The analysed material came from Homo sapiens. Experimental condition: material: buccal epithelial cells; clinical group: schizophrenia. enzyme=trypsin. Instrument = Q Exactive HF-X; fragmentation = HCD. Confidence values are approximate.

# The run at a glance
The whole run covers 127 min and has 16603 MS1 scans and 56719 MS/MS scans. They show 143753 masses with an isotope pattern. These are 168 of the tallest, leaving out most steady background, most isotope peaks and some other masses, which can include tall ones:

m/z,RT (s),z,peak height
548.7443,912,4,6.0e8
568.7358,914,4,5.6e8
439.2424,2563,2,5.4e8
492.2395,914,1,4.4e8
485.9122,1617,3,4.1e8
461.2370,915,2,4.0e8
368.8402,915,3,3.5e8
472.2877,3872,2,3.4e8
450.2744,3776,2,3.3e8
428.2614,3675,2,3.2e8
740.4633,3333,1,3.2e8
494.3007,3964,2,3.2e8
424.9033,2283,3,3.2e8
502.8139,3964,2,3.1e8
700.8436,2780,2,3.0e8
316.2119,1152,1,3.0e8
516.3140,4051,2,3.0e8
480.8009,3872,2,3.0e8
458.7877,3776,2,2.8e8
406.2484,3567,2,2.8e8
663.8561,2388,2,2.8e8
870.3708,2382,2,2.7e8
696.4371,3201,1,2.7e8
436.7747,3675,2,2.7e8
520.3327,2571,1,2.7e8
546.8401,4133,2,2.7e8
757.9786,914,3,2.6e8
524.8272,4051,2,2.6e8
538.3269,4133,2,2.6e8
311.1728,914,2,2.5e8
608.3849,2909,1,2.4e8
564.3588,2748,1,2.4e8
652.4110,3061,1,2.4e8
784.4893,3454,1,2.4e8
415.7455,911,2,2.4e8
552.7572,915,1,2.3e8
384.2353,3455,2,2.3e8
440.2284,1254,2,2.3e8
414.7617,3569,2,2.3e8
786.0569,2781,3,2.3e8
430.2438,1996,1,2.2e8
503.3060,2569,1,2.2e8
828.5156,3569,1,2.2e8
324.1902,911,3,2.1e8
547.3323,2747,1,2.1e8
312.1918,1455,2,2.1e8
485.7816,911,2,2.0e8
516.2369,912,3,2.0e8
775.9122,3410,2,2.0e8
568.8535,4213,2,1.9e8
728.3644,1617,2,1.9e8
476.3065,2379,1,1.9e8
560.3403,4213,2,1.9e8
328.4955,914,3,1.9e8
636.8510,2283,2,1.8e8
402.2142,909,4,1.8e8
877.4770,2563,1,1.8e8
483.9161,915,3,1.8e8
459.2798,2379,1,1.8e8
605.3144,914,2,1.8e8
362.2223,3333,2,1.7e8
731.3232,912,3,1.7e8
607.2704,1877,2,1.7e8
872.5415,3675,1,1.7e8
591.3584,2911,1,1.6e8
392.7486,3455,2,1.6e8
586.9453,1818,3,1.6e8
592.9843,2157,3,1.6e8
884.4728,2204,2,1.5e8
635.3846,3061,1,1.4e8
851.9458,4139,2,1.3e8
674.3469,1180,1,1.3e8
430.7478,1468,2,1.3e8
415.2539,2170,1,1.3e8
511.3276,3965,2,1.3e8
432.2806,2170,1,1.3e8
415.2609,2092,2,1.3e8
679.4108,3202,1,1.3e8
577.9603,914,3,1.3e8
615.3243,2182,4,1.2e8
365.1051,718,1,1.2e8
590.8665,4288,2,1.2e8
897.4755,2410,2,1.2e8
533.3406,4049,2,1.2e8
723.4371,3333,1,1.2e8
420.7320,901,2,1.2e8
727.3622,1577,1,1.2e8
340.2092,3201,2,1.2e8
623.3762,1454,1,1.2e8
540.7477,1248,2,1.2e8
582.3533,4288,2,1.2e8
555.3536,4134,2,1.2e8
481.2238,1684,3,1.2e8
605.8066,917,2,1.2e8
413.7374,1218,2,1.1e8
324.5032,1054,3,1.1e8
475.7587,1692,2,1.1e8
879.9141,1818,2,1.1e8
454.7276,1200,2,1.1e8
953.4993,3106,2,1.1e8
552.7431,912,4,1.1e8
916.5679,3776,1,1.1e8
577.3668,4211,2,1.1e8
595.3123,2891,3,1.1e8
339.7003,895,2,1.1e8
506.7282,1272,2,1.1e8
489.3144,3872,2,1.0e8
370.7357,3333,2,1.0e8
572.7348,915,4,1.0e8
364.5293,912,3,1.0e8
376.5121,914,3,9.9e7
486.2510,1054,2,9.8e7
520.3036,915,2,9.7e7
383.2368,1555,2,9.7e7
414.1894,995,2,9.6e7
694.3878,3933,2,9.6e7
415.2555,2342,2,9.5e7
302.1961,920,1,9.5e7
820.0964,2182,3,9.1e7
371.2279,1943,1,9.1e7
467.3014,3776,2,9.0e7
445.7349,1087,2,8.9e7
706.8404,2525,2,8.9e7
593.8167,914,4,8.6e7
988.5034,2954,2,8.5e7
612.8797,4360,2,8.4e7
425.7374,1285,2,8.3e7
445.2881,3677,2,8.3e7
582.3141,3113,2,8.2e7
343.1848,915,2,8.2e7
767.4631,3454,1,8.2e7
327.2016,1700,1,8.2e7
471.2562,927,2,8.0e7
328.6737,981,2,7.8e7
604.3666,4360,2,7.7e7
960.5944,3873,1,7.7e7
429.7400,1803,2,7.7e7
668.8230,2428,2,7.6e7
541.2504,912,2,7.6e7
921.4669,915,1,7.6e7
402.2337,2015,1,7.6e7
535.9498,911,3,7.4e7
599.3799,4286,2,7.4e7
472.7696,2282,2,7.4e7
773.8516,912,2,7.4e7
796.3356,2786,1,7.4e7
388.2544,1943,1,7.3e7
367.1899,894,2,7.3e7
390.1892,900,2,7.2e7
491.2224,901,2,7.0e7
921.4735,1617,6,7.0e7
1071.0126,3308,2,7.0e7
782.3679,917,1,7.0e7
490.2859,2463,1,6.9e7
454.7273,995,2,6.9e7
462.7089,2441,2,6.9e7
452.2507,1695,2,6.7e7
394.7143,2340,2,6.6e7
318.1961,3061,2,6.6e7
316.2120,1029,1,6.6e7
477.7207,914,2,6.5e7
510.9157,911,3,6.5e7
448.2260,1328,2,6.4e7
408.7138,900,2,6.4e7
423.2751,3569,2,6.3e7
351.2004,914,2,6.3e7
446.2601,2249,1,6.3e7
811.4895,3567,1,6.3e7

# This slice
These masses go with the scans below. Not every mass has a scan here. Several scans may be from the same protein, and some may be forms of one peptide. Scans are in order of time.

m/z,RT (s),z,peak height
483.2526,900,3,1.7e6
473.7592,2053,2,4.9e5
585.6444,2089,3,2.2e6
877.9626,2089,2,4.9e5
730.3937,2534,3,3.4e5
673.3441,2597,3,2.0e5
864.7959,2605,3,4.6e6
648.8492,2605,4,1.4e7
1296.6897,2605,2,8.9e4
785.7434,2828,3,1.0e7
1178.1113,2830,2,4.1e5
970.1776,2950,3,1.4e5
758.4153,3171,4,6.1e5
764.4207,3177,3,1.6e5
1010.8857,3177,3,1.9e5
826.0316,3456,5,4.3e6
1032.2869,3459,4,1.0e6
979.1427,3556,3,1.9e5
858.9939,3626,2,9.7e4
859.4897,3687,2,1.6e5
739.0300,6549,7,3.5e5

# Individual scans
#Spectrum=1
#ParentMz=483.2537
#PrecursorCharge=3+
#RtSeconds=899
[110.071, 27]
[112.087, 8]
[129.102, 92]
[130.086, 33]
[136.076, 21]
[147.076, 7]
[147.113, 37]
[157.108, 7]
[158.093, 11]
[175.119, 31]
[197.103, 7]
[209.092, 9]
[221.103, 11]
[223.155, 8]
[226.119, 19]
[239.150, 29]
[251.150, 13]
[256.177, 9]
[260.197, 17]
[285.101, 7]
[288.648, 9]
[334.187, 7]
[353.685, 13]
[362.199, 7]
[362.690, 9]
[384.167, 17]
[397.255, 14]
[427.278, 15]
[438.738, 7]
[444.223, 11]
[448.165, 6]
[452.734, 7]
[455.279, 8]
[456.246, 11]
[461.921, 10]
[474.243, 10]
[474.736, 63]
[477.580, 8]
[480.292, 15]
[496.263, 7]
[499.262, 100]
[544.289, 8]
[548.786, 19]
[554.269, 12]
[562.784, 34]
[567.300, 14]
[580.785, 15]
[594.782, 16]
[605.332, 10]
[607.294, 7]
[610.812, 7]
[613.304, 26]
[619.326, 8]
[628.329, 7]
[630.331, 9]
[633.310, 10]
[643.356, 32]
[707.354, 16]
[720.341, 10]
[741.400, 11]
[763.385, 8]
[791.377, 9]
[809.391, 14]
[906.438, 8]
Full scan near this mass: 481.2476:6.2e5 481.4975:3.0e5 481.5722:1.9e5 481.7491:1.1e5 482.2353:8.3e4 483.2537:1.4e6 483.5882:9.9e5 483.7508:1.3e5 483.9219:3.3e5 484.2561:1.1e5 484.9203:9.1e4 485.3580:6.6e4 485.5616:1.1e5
Match: VRAGDNKYM(ox)HLK
Probability correct: 99%
From: Cystatin-A (CSTA, P01040)
Matched peaks: 110.071 Imm-H, 112.087 Imm-R-17, 129.102 y1-18, 130.086 y1-17, 136.076 Imm-Y, 147.113 y1, 239.150 b2-17, 256.177 b2, 260.197 y2, 362.199 b7-18^2, 362.690 b7-17^2, 397.255 y3, 444.223 b8-17^2, 448.165 internal YM(ox)H, 452.734 b8^2, 461.921 p-64^3, 477.580 p-17^3, 480.292 y4-64, 499.262 b5, 544.289 y4, 594.782 b10^2, 613.304 b6, 643.356 y5-64, 707.354 y5, 741.400 b7

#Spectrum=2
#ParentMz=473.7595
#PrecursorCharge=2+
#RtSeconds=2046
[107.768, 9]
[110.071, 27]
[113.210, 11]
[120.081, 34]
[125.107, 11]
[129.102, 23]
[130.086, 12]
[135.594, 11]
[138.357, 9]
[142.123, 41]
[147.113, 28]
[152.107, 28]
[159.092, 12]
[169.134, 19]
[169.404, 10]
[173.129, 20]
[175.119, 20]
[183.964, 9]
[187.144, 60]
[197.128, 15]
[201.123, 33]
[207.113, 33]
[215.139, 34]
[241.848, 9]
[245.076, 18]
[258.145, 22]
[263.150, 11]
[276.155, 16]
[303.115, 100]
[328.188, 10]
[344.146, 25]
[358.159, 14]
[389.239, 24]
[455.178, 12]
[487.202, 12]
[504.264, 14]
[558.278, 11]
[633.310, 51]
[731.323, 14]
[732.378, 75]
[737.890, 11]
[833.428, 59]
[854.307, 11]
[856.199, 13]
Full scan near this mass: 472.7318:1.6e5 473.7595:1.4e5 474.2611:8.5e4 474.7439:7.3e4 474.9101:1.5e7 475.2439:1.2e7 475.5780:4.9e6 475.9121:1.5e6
Match: LTVEDLEK
Probability correct: 99%
From: Microtubule-associated protein RP/EB family member 1 (MAPRE1, Q15691)
Matched peaks: 129.102 y1-18, 130.086 y1-17, 147.113 y1, 173.129 internal TV-28, 187.144 a2, 197.128 b2-18, 201.123 internal TV, 215.139 b2, 245.076 internal ED, 258.145 y2-18, 276.155 y2, 344.146 internal VED, 358.159 internal EDL, 389.239 y3, 487.202 internal EDLE, 504.264 y4, 558.278 b5, 633.310 y5, 732.378 y6, 833.428 y7

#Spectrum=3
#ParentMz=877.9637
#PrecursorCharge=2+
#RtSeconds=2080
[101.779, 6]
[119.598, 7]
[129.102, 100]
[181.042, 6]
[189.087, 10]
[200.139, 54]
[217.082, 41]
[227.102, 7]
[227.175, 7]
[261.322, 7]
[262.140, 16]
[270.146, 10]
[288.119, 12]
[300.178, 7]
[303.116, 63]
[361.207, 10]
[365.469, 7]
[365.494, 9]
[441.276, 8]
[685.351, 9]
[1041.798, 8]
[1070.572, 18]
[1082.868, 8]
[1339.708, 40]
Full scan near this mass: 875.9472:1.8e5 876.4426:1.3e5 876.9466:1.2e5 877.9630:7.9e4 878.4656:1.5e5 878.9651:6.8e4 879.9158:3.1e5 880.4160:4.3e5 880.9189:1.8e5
Match: SEAKPATPEIQEIVDK
Probability correct: 90%
From: Cystatin-A (CSTA, P01040)
Matched peaks: 129.102 y1-18, 189.087 a2, 217.082 b2, 262.140 y2, 270.146 internal PAT, 288.119 b3, 361.207 y3, 685.351 b7, 1070.572 y9, 1339.708 y12

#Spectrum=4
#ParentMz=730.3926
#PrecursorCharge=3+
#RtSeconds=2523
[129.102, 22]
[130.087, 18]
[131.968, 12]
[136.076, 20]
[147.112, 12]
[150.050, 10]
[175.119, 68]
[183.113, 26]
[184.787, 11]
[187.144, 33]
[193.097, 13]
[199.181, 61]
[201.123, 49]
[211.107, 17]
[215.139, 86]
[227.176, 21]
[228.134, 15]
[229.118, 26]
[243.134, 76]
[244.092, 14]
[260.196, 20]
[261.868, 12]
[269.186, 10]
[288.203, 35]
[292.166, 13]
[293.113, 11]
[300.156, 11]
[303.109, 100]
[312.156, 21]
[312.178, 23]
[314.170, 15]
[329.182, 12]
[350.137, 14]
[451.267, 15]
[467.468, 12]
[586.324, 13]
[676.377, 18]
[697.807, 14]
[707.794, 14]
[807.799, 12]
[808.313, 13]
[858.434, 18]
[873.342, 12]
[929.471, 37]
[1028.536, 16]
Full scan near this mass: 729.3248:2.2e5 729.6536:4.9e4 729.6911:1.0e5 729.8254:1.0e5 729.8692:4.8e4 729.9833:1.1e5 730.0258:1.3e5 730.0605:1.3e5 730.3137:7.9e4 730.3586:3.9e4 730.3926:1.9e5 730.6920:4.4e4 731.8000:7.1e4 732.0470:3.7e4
Match: LEAVQYKTQVVAGTNYYIK as its M+1 isotope
Probability correct: 85%
Competing matches: another sequence or form [15%]
From: Cystatin-A (CSTA, P01040)
Matched peaks: 129.102 y1-18, 130.087 y1-17, 136.076 Imm-Y, 147.112 y1, 215.139 a2, 228.134 internal VAG, 243.134 b2, 260.196 y2, 300.156 internal EAV, 314.170 b3, 329.182 internal TQV, 586.324 y4, 858.434 y7, 929.471 y8, 1028.536 y9

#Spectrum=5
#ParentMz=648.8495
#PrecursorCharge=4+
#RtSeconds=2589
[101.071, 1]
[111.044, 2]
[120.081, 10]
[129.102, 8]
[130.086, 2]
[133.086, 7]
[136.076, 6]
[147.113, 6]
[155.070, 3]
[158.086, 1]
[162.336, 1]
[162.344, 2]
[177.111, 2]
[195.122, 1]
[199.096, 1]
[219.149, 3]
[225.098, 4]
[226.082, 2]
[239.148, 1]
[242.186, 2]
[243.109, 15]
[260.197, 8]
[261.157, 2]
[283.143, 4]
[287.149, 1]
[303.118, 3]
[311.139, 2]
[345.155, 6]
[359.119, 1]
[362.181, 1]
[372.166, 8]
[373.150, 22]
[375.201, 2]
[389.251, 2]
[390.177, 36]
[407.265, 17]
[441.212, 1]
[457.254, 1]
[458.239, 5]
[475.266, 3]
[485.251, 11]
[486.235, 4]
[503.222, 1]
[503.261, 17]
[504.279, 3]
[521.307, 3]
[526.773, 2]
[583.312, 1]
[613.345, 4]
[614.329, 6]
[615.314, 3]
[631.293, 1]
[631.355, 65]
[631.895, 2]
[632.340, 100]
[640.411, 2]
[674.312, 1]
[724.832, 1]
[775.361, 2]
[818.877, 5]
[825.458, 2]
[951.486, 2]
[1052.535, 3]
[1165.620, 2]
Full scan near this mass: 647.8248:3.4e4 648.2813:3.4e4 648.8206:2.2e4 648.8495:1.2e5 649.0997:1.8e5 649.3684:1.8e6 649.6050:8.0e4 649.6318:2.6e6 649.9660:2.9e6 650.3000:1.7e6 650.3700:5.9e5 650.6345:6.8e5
Match: VFKSLPGQNEDLVLTGYQVDKNK
Probability correct: 90%
From: Cystatin-A (CSTA, P01040)
Matched peaks: 101.071 Imm-Q, 120.081 Imm-F, 129.102 y1-18, 130.086 y1-17, 136.076 Imm-Y, 147.113 y1, 219.149 a2, 261.157 y2, 389.251 y3, 504.279 y4, 526.773 y9^2, 583.312 y10^2, 951.486 y8, 1052.535 y9, 1165.620 y10

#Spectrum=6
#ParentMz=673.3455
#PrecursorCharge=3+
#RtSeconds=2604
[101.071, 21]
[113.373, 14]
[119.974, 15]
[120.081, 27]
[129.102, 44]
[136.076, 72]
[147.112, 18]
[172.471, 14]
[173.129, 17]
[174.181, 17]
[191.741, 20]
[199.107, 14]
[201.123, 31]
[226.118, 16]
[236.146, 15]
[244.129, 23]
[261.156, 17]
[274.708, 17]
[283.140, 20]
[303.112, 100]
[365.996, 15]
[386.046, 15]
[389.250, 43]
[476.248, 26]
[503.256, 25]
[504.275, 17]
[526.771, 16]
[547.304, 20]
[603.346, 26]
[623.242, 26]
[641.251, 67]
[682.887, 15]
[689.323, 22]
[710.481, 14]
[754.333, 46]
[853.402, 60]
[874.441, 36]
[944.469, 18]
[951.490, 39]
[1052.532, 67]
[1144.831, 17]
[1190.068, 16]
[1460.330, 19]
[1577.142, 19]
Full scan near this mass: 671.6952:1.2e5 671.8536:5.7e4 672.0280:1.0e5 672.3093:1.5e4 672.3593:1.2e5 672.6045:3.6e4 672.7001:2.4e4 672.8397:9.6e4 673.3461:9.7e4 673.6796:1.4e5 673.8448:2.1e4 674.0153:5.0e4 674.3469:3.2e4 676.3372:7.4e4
Against scan 5, this peptide measures about 574.35 Da lighter. The peaks in common include that scan's y1, y2, y3, y4, y8, y9 and y9^2.
Match: PGQNEDLVLTGYQVDKNK
Probability correct: 99%
From: Cystatin-A (CSTA, P01040)
Matched peaks: 101.071 Imm-Q, 129.102 y1-18, 136.076 Imm-Y, 147.112 y1, 244.129 y2-17, 261.156 y2, 283.140 b3, 389.250 y3, 476.248 y8^2, 504.275 y4, 526.771 y9^2, 603.346 y5, 623.242 b6-18, 641.251 b6, 754.333 b7, 853.402 b8, 951.490 y8, 1052.532 y9

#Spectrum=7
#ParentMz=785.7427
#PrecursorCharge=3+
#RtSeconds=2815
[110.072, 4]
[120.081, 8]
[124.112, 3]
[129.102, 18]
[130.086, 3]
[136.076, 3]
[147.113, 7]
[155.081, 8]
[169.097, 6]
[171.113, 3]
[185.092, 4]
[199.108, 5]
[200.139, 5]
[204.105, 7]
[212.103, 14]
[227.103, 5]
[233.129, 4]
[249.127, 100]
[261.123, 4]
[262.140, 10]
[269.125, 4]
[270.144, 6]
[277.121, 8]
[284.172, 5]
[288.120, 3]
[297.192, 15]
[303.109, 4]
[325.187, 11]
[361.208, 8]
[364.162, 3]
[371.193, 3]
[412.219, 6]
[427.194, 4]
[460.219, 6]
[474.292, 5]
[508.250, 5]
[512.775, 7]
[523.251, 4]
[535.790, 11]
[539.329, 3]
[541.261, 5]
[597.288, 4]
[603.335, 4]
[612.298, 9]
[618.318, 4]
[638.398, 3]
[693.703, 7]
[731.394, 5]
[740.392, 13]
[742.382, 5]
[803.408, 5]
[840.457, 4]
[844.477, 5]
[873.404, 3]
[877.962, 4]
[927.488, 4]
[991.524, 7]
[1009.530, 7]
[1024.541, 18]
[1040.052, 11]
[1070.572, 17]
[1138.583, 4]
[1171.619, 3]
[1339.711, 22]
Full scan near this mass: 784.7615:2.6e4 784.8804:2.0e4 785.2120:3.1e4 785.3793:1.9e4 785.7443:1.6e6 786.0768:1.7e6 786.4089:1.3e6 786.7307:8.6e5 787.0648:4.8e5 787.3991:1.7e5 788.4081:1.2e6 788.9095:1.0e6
Relative to scan 3, this peptide measures about 600.29 Da heavier. Recurring here: that scan's y2, y3, y9 and y12.
Match: M(diox)IPGGLSEAKPATPEIQEIVDK
Probability correct: 85%
Competing matches: another sequence or form [15%]
From: Cystatin-A (CSTA, P01040)
Matched peaks: 129.102 y1-18, 130.086 y1-17, 147.113 y1, 155.081 internal PG, 169.097 internal PA, 171.113 internal GL, 199.108 internal TP, 200.139 internal AK, 212.103 internal PGG, 227.103 internal PE, 249.127 a2, 262.140 y2, 270.144 internal PAT, 277.121 b2, 288.120 internal SEA, 297.192 internal AKP, 325.187 internal IPGG, 361.208 y3, 371.193 internal EIQ, 412.219 internal PGGLS, 474.292 y4, 535.790 y9^2, 541.261 internal PGGLSE, 597.288 internal PEIQE, 603.335 y5, 693.703 y20^3, 731.394 y6, 844.477 y7, 877.962 y16^2, 991.524 y19^2, 1040.052 y20^2, 1070.572 y9, 1171.619 y10, 1339.711 y12

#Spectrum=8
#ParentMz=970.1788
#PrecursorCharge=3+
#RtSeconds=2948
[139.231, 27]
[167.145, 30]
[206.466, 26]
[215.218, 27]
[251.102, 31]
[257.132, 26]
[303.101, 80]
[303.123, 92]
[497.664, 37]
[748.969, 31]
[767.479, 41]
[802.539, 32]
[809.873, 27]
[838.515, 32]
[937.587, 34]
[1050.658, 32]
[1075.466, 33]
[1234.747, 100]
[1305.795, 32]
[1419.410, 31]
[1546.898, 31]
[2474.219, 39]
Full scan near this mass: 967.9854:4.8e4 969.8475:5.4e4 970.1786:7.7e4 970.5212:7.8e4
Match: DYDPVAARQGQ(deam)ETAVAPSLVAPALNKPK as its M+1 isotope
Probability correct: 25%
Competing matches: DYDPVAARQ(deam)GQETAVAPSLVAPALNKPK as its M+1 isotope [25%]; DYDPVAARQGQETAVAPSLVAPALNKPK as its M+2 isotope [5%]; another sequence or form [45%]
From: Microtubule-associated protein RP/EB family member 1 (MAPRE1, Q15691), if the peptide is right
Matched peaks (top candidate): 251.102 a2, 767.479 y7, 838.515 y8, 937.587 y9, 1050.658 y10, 1234.747 y12, 1305.795 y13

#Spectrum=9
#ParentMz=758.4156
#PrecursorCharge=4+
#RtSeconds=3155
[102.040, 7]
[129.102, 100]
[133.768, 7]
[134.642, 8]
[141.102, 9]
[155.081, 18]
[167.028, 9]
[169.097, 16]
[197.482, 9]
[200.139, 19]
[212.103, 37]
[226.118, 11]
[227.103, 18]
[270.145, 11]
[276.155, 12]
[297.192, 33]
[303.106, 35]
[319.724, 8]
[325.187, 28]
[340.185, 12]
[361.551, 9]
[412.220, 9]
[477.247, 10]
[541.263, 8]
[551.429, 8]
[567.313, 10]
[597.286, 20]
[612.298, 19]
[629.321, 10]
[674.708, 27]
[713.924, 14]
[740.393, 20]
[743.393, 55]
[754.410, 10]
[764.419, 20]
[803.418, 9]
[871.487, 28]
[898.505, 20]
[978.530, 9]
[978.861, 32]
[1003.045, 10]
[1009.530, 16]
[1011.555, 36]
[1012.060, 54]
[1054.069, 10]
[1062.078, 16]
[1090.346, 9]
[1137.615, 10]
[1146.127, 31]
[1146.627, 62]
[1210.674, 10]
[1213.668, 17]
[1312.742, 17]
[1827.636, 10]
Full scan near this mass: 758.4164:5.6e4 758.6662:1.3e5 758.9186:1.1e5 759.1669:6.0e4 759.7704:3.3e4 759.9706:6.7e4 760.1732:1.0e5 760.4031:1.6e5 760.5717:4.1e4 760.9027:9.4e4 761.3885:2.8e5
Match: PGGLSEAKPATPEIQEIVDKVKPQLEEK
Probability correct: 99%
From: Cystatin-A (CSTA, P01040)
Matched peaks: 129.102 y1-18, 141.102 internal PA-28, 155.081 b2, 169.097 internal PA, 200.139 internal AK, 212.103 b3, 226.118 internal PQ, 227.103 internal PE, 270.145 internal PAT, 276.155 y2, 297.192 a4, 325.187 b4, 340.185 internal PEI, 412.220 b5, 541.263 b6, 597.286 internal PEIQE, 612.298 b7, 674.708 y17^3, 740.393 b8, 743.393 y6, 764.419 y20^3, 871.487 y7, 898.505 y15^2, 978.530 y27^3, 1003.045 y17-17^2, 1009.530 b11, 1011.555 y17^2, 1012.060 y17^2 M+1, 1062.078 y18^2, 1137.615 y20-17^2, 1146.127 y20^2, 1146.627 y20^2 M+1, 1213.668 y10, 1312.742 y11

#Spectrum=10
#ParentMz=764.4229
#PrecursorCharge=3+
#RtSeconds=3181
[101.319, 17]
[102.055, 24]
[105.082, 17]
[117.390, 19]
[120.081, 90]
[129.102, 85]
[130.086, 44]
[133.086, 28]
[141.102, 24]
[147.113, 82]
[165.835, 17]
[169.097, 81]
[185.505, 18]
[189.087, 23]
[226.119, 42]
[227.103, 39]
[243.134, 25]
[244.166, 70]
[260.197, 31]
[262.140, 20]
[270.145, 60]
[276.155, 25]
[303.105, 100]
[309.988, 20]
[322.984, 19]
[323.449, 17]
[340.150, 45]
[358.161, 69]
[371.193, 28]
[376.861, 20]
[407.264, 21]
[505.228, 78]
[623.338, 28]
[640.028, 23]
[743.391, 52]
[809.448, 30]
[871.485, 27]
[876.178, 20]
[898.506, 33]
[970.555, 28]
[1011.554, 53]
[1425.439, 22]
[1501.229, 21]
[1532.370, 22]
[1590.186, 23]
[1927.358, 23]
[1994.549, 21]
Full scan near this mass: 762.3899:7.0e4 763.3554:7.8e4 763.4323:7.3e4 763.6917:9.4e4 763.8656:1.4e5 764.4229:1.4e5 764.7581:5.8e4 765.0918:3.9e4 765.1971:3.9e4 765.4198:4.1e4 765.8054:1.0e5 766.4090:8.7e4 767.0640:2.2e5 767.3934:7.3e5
Compared with scan 9, the neutral mass is about 739.39 Da lighter. Recurring here: that scan's y2, y6, y7, y15^2 and y17^2. Shifted by that mass: that scan's b11 to 270.145 (b3 here).
Match: PATPEIQEIVDKVKPQLEEK
Probability correct: 90%
From: Cystatin-A (CSTA, P01040)
Matched peaks: 102.055 Imm-E, 129.102 y1-18, 130.086 y1-17, 141.102 a2, 147.113 y1, 169.097 b2, 270.145 b3, 276.155 y2, 371.193 internal EIQ, 743.391 y6, 871.485 y7, 898.506 y15^2, 970.555 y8, 1011.554 y17^2

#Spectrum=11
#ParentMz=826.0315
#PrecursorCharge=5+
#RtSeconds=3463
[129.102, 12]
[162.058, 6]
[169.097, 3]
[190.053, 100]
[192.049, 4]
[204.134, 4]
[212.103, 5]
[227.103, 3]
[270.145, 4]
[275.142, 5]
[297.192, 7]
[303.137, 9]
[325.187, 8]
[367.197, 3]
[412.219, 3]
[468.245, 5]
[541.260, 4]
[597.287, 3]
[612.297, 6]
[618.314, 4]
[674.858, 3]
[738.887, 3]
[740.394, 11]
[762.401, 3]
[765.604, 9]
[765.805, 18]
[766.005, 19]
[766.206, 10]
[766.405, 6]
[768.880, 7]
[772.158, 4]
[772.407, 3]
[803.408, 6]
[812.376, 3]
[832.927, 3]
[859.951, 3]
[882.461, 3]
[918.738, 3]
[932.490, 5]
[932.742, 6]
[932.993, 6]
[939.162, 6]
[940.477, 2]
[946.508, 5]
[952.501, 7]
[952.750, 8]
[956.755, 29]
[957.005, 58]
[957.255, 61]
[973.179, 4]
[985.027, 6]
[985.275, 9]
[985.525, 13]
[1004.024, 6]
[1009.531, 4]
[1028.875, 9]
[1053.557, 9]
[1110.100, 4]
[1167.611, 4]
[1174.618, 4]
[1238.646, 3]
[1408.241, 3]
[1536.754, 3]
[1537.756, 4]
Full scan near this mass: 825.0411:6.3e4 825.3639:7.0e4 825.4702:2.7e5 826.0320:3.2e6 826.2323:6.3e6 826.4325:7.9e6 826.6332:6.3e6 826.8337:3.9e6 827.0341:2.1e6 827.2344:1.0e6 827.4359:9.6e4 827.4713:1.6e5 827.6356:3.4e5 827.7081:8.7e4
Match: (ac)-M(ox)IPGGLSEAKPATPEIQEIVDKVKPQLEEKTNETYGK
Probability correct: 99%
From: Cystatin-A (CSTA, P01040)
Matched peaks: 129.102 y1-18, 162.058 a1, 190.053 b1, 204.134 y2, 212.103 internal PGG, 270.145 internal PAT, 275.142 a2, 297.192 internal AKP, 303.137 b2, 325.187 internal IPGG, 367.197 y3, 412.219 internal PGGLS, 468.245 y4, 541.260 internal PGGLSE, 597.287 y5, 740.394 y19^3, 765.604 y35^5, 765.805 y35^5 M+1, 766.005 y35^5 M+2, 766.206 y35^5 M+3, 768.880 y13^2, 812.376 y7, 832.927 y14^2, 882.461 y15^2, 939.162 b26^3, 940.477 y8, 946.508 y16^2, 1004.024 y17^2, 1028.875 y27^3, 1053.557 y18^2, 1110.100 y19^2, 1174.618 y20^2, 1238.646 y21^2, 1408.241 b26^2, 1536.754 y13, 1537.756 b15

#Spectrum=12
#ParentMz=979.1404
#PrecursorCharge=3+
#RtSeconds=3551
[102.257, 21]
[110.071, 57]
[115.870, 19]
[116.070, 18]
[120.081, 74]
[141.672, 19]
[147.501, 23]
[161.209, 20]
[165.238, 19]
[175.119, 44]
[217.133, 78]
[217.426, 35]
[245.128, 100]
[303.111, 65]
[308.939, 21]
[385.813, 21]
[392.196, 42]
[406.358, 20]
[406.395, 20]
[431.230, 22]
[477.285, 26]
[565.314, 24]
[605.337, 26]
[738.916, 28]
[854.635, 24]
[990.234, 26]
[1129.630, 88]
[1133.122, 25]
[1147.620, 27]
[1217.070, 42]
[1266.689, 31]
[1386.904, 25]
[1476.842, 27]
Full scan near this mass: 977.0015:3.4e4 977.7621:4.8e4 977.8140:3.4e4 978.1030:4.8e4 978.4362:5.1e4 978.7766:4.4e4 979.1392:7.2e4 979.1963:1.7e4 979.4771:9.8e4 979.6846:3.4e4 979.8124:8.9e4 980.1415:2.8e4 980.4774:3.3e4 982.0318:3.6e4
Match: FPFIGEDDNDDGHPLHPSLNIPYGIR
Probability correct: 90%
From: Proline-rich protein 27 (PRR27, Q6MZM9)
Matched peaks: 110.071 Imm-H, 120.081 Imm-F, 175.119 y1, 217.133 a2, 245.128 b2, 392.196 b3, 431.230 internal IPYG, 565.314 y10^2, 605.337 y5, 738.916 y13^2, 1129.630 y10, 1266.689 y11, 1476.842 y13

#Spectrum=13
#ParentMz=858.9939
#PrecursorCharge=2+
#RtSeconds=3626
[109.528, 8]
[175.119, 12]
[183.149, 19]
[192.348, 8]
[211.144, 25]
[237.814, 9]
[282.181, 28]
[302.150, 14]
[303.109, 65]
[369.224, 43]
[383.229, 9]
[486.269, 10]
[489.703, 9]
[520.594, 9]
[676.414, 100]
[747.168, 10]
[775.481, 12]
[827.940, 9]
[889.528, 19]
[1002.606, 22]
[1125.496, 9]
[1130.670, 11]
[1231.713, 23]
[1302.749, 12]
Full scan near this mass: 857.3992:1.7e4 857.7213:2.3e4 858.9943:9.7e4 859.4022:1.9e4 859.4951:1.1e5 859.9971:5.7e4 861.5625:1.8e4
Match: GFPLATQLNVPPLPPR
Probability correct: 99%
From: Proline-rich protein 27 (PRR27, Q6MZM9)
Matched peaks: 175.119 y1, 183.149 internal PL-28, 211.144 internal PL, 282.181 internal PLA, 302.150 b3, 369.224 y3, 383.229 internal PLAT, 486.269 b5, 676.414 y6, 775.481 y7, 889.528 y8, 1002.606 y9, 1130.670 y10, 1231.713 y11, 1302.749 y12

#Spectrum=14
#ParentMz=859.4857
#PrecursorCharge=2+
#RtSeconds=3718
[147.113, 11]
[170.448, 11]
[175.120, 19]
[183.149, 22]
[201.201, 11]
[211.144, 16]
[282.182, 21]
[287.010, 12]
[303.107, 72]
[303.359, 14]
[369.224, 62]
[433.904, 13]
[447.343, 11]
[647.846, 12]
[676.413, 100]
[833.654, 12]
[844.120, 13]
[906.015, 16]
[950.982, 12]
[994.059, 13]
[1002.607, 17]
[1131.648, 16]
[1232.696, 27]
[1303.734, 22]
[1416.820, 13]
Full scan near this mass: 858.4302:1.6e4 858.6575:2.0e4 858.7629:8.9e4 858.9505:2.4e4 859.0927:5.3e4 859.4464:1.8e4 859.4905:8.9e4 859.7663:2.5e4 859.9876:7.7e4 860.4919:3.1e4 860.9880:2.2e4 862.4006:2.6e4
Compared with scan 13, this peptide measures about 0.98 Da heavier. Shared peaks include scan 13's y1, y3, y6 and y9. Moved by the same mass: that scan's y10 to 1131.648, y11 to 1232.696, y12 to 1303.734.
Match: GFPLATQ(deam)LNVPPLPPR
Probability correct: 98%
From: Proline-rich protein 27 (PRR27, Q6MZM9)
Matched peaks: 175.120 y1, 183.149 internal PL-28, 211.144 internal PL, 282.182 internal PLA, 369.224 y3, 676.413 y6, 1002.607 y9, 1131.648 y10, 1232.696 y11, 1303.734 y12, 1416.820 y13

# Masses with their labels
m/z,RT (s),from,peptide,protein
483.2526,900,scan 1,VRAGDNKYM(ox)HLK,CSTA
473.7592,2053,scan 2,LTVEDLEK,MAPRE1
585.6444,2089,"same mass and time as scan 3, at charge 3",SEAKPATPEIQEIVDK,CSTA
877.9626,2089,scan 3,SEAKPATPEIQEIVDK,CSTA
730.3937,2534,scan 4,LEAVQYKTQVVAGTNYYIK as its M+1 isotope,CSTA
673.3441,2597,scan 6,PGQNEDLVLTGYQVDKNK,CSTA
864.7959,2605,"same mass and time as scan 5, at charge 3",VFKSLPGQNEDLVLTGYQVDKNK,CSTA
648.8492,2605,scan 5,VFKSLPGQNEDLVLTGYQVDKNK,CSTA
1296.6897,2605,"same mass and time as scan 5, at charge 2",VFKSLPGQNEDLVLTGYQVDKNK,CSTA
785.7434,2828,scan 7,M(diox)IPGGLSEAKPATPEIQEIVDK,CSTA
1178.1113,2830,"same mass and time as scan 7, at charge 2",M(diox)IPGGLSEAKPATPEIQEIVDK,CSTA
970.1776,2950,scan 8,DYDPVAARQGQ(deam)ETAVAPSLVAPALNKPK as its M+1 isotope (only a guess),"MAPRE1, if the peptide is right"
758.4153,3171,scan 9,PGGLSEAKPATPEIQEIVDKVKPQLEEK,CSTA
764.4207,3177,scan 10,PATPEIQEIVDKVKPQLEEK,CSTA
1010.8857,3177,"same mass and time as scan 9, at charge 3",PGGLSEAKPATPEIQEIVDKVKPQLEEK,CSTA
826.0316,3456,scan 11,(ac)-M(ox)IPGGLSEAKPATPEIQEIVDKVKPQLEEKTNETYGK,CSTA
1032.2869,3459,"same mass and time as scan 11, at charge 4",(ac)-M(ox)IPGGLSEAKPATPEIQEIVDKVKPQLEEKTNETYGK,CSTA
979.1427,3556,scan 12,FPFIGEDDNDDGHPLHPSLNIPYGIR,PRR27
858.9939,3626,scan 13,GFPLATQLNVPPLPPR,PRR27
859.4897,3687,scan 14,GFPLATQ(deam)LNVPPLPPR,PRR27
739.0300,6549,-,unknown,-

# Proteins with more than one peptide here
- Scans 1, 3, 4, 5, 6, 7, 9, 10 and 11: 9 peptides of Cystatin-A (CSTA, P01040). These scans cover residues 1-91 of its 98 residues.
- Scans 12, 13 and 14: 2 peptides of Proline-rich protein 27 (PRR27, Q6MZM9). These scans cover residues 20-45 and 92-107 of its 219 residues.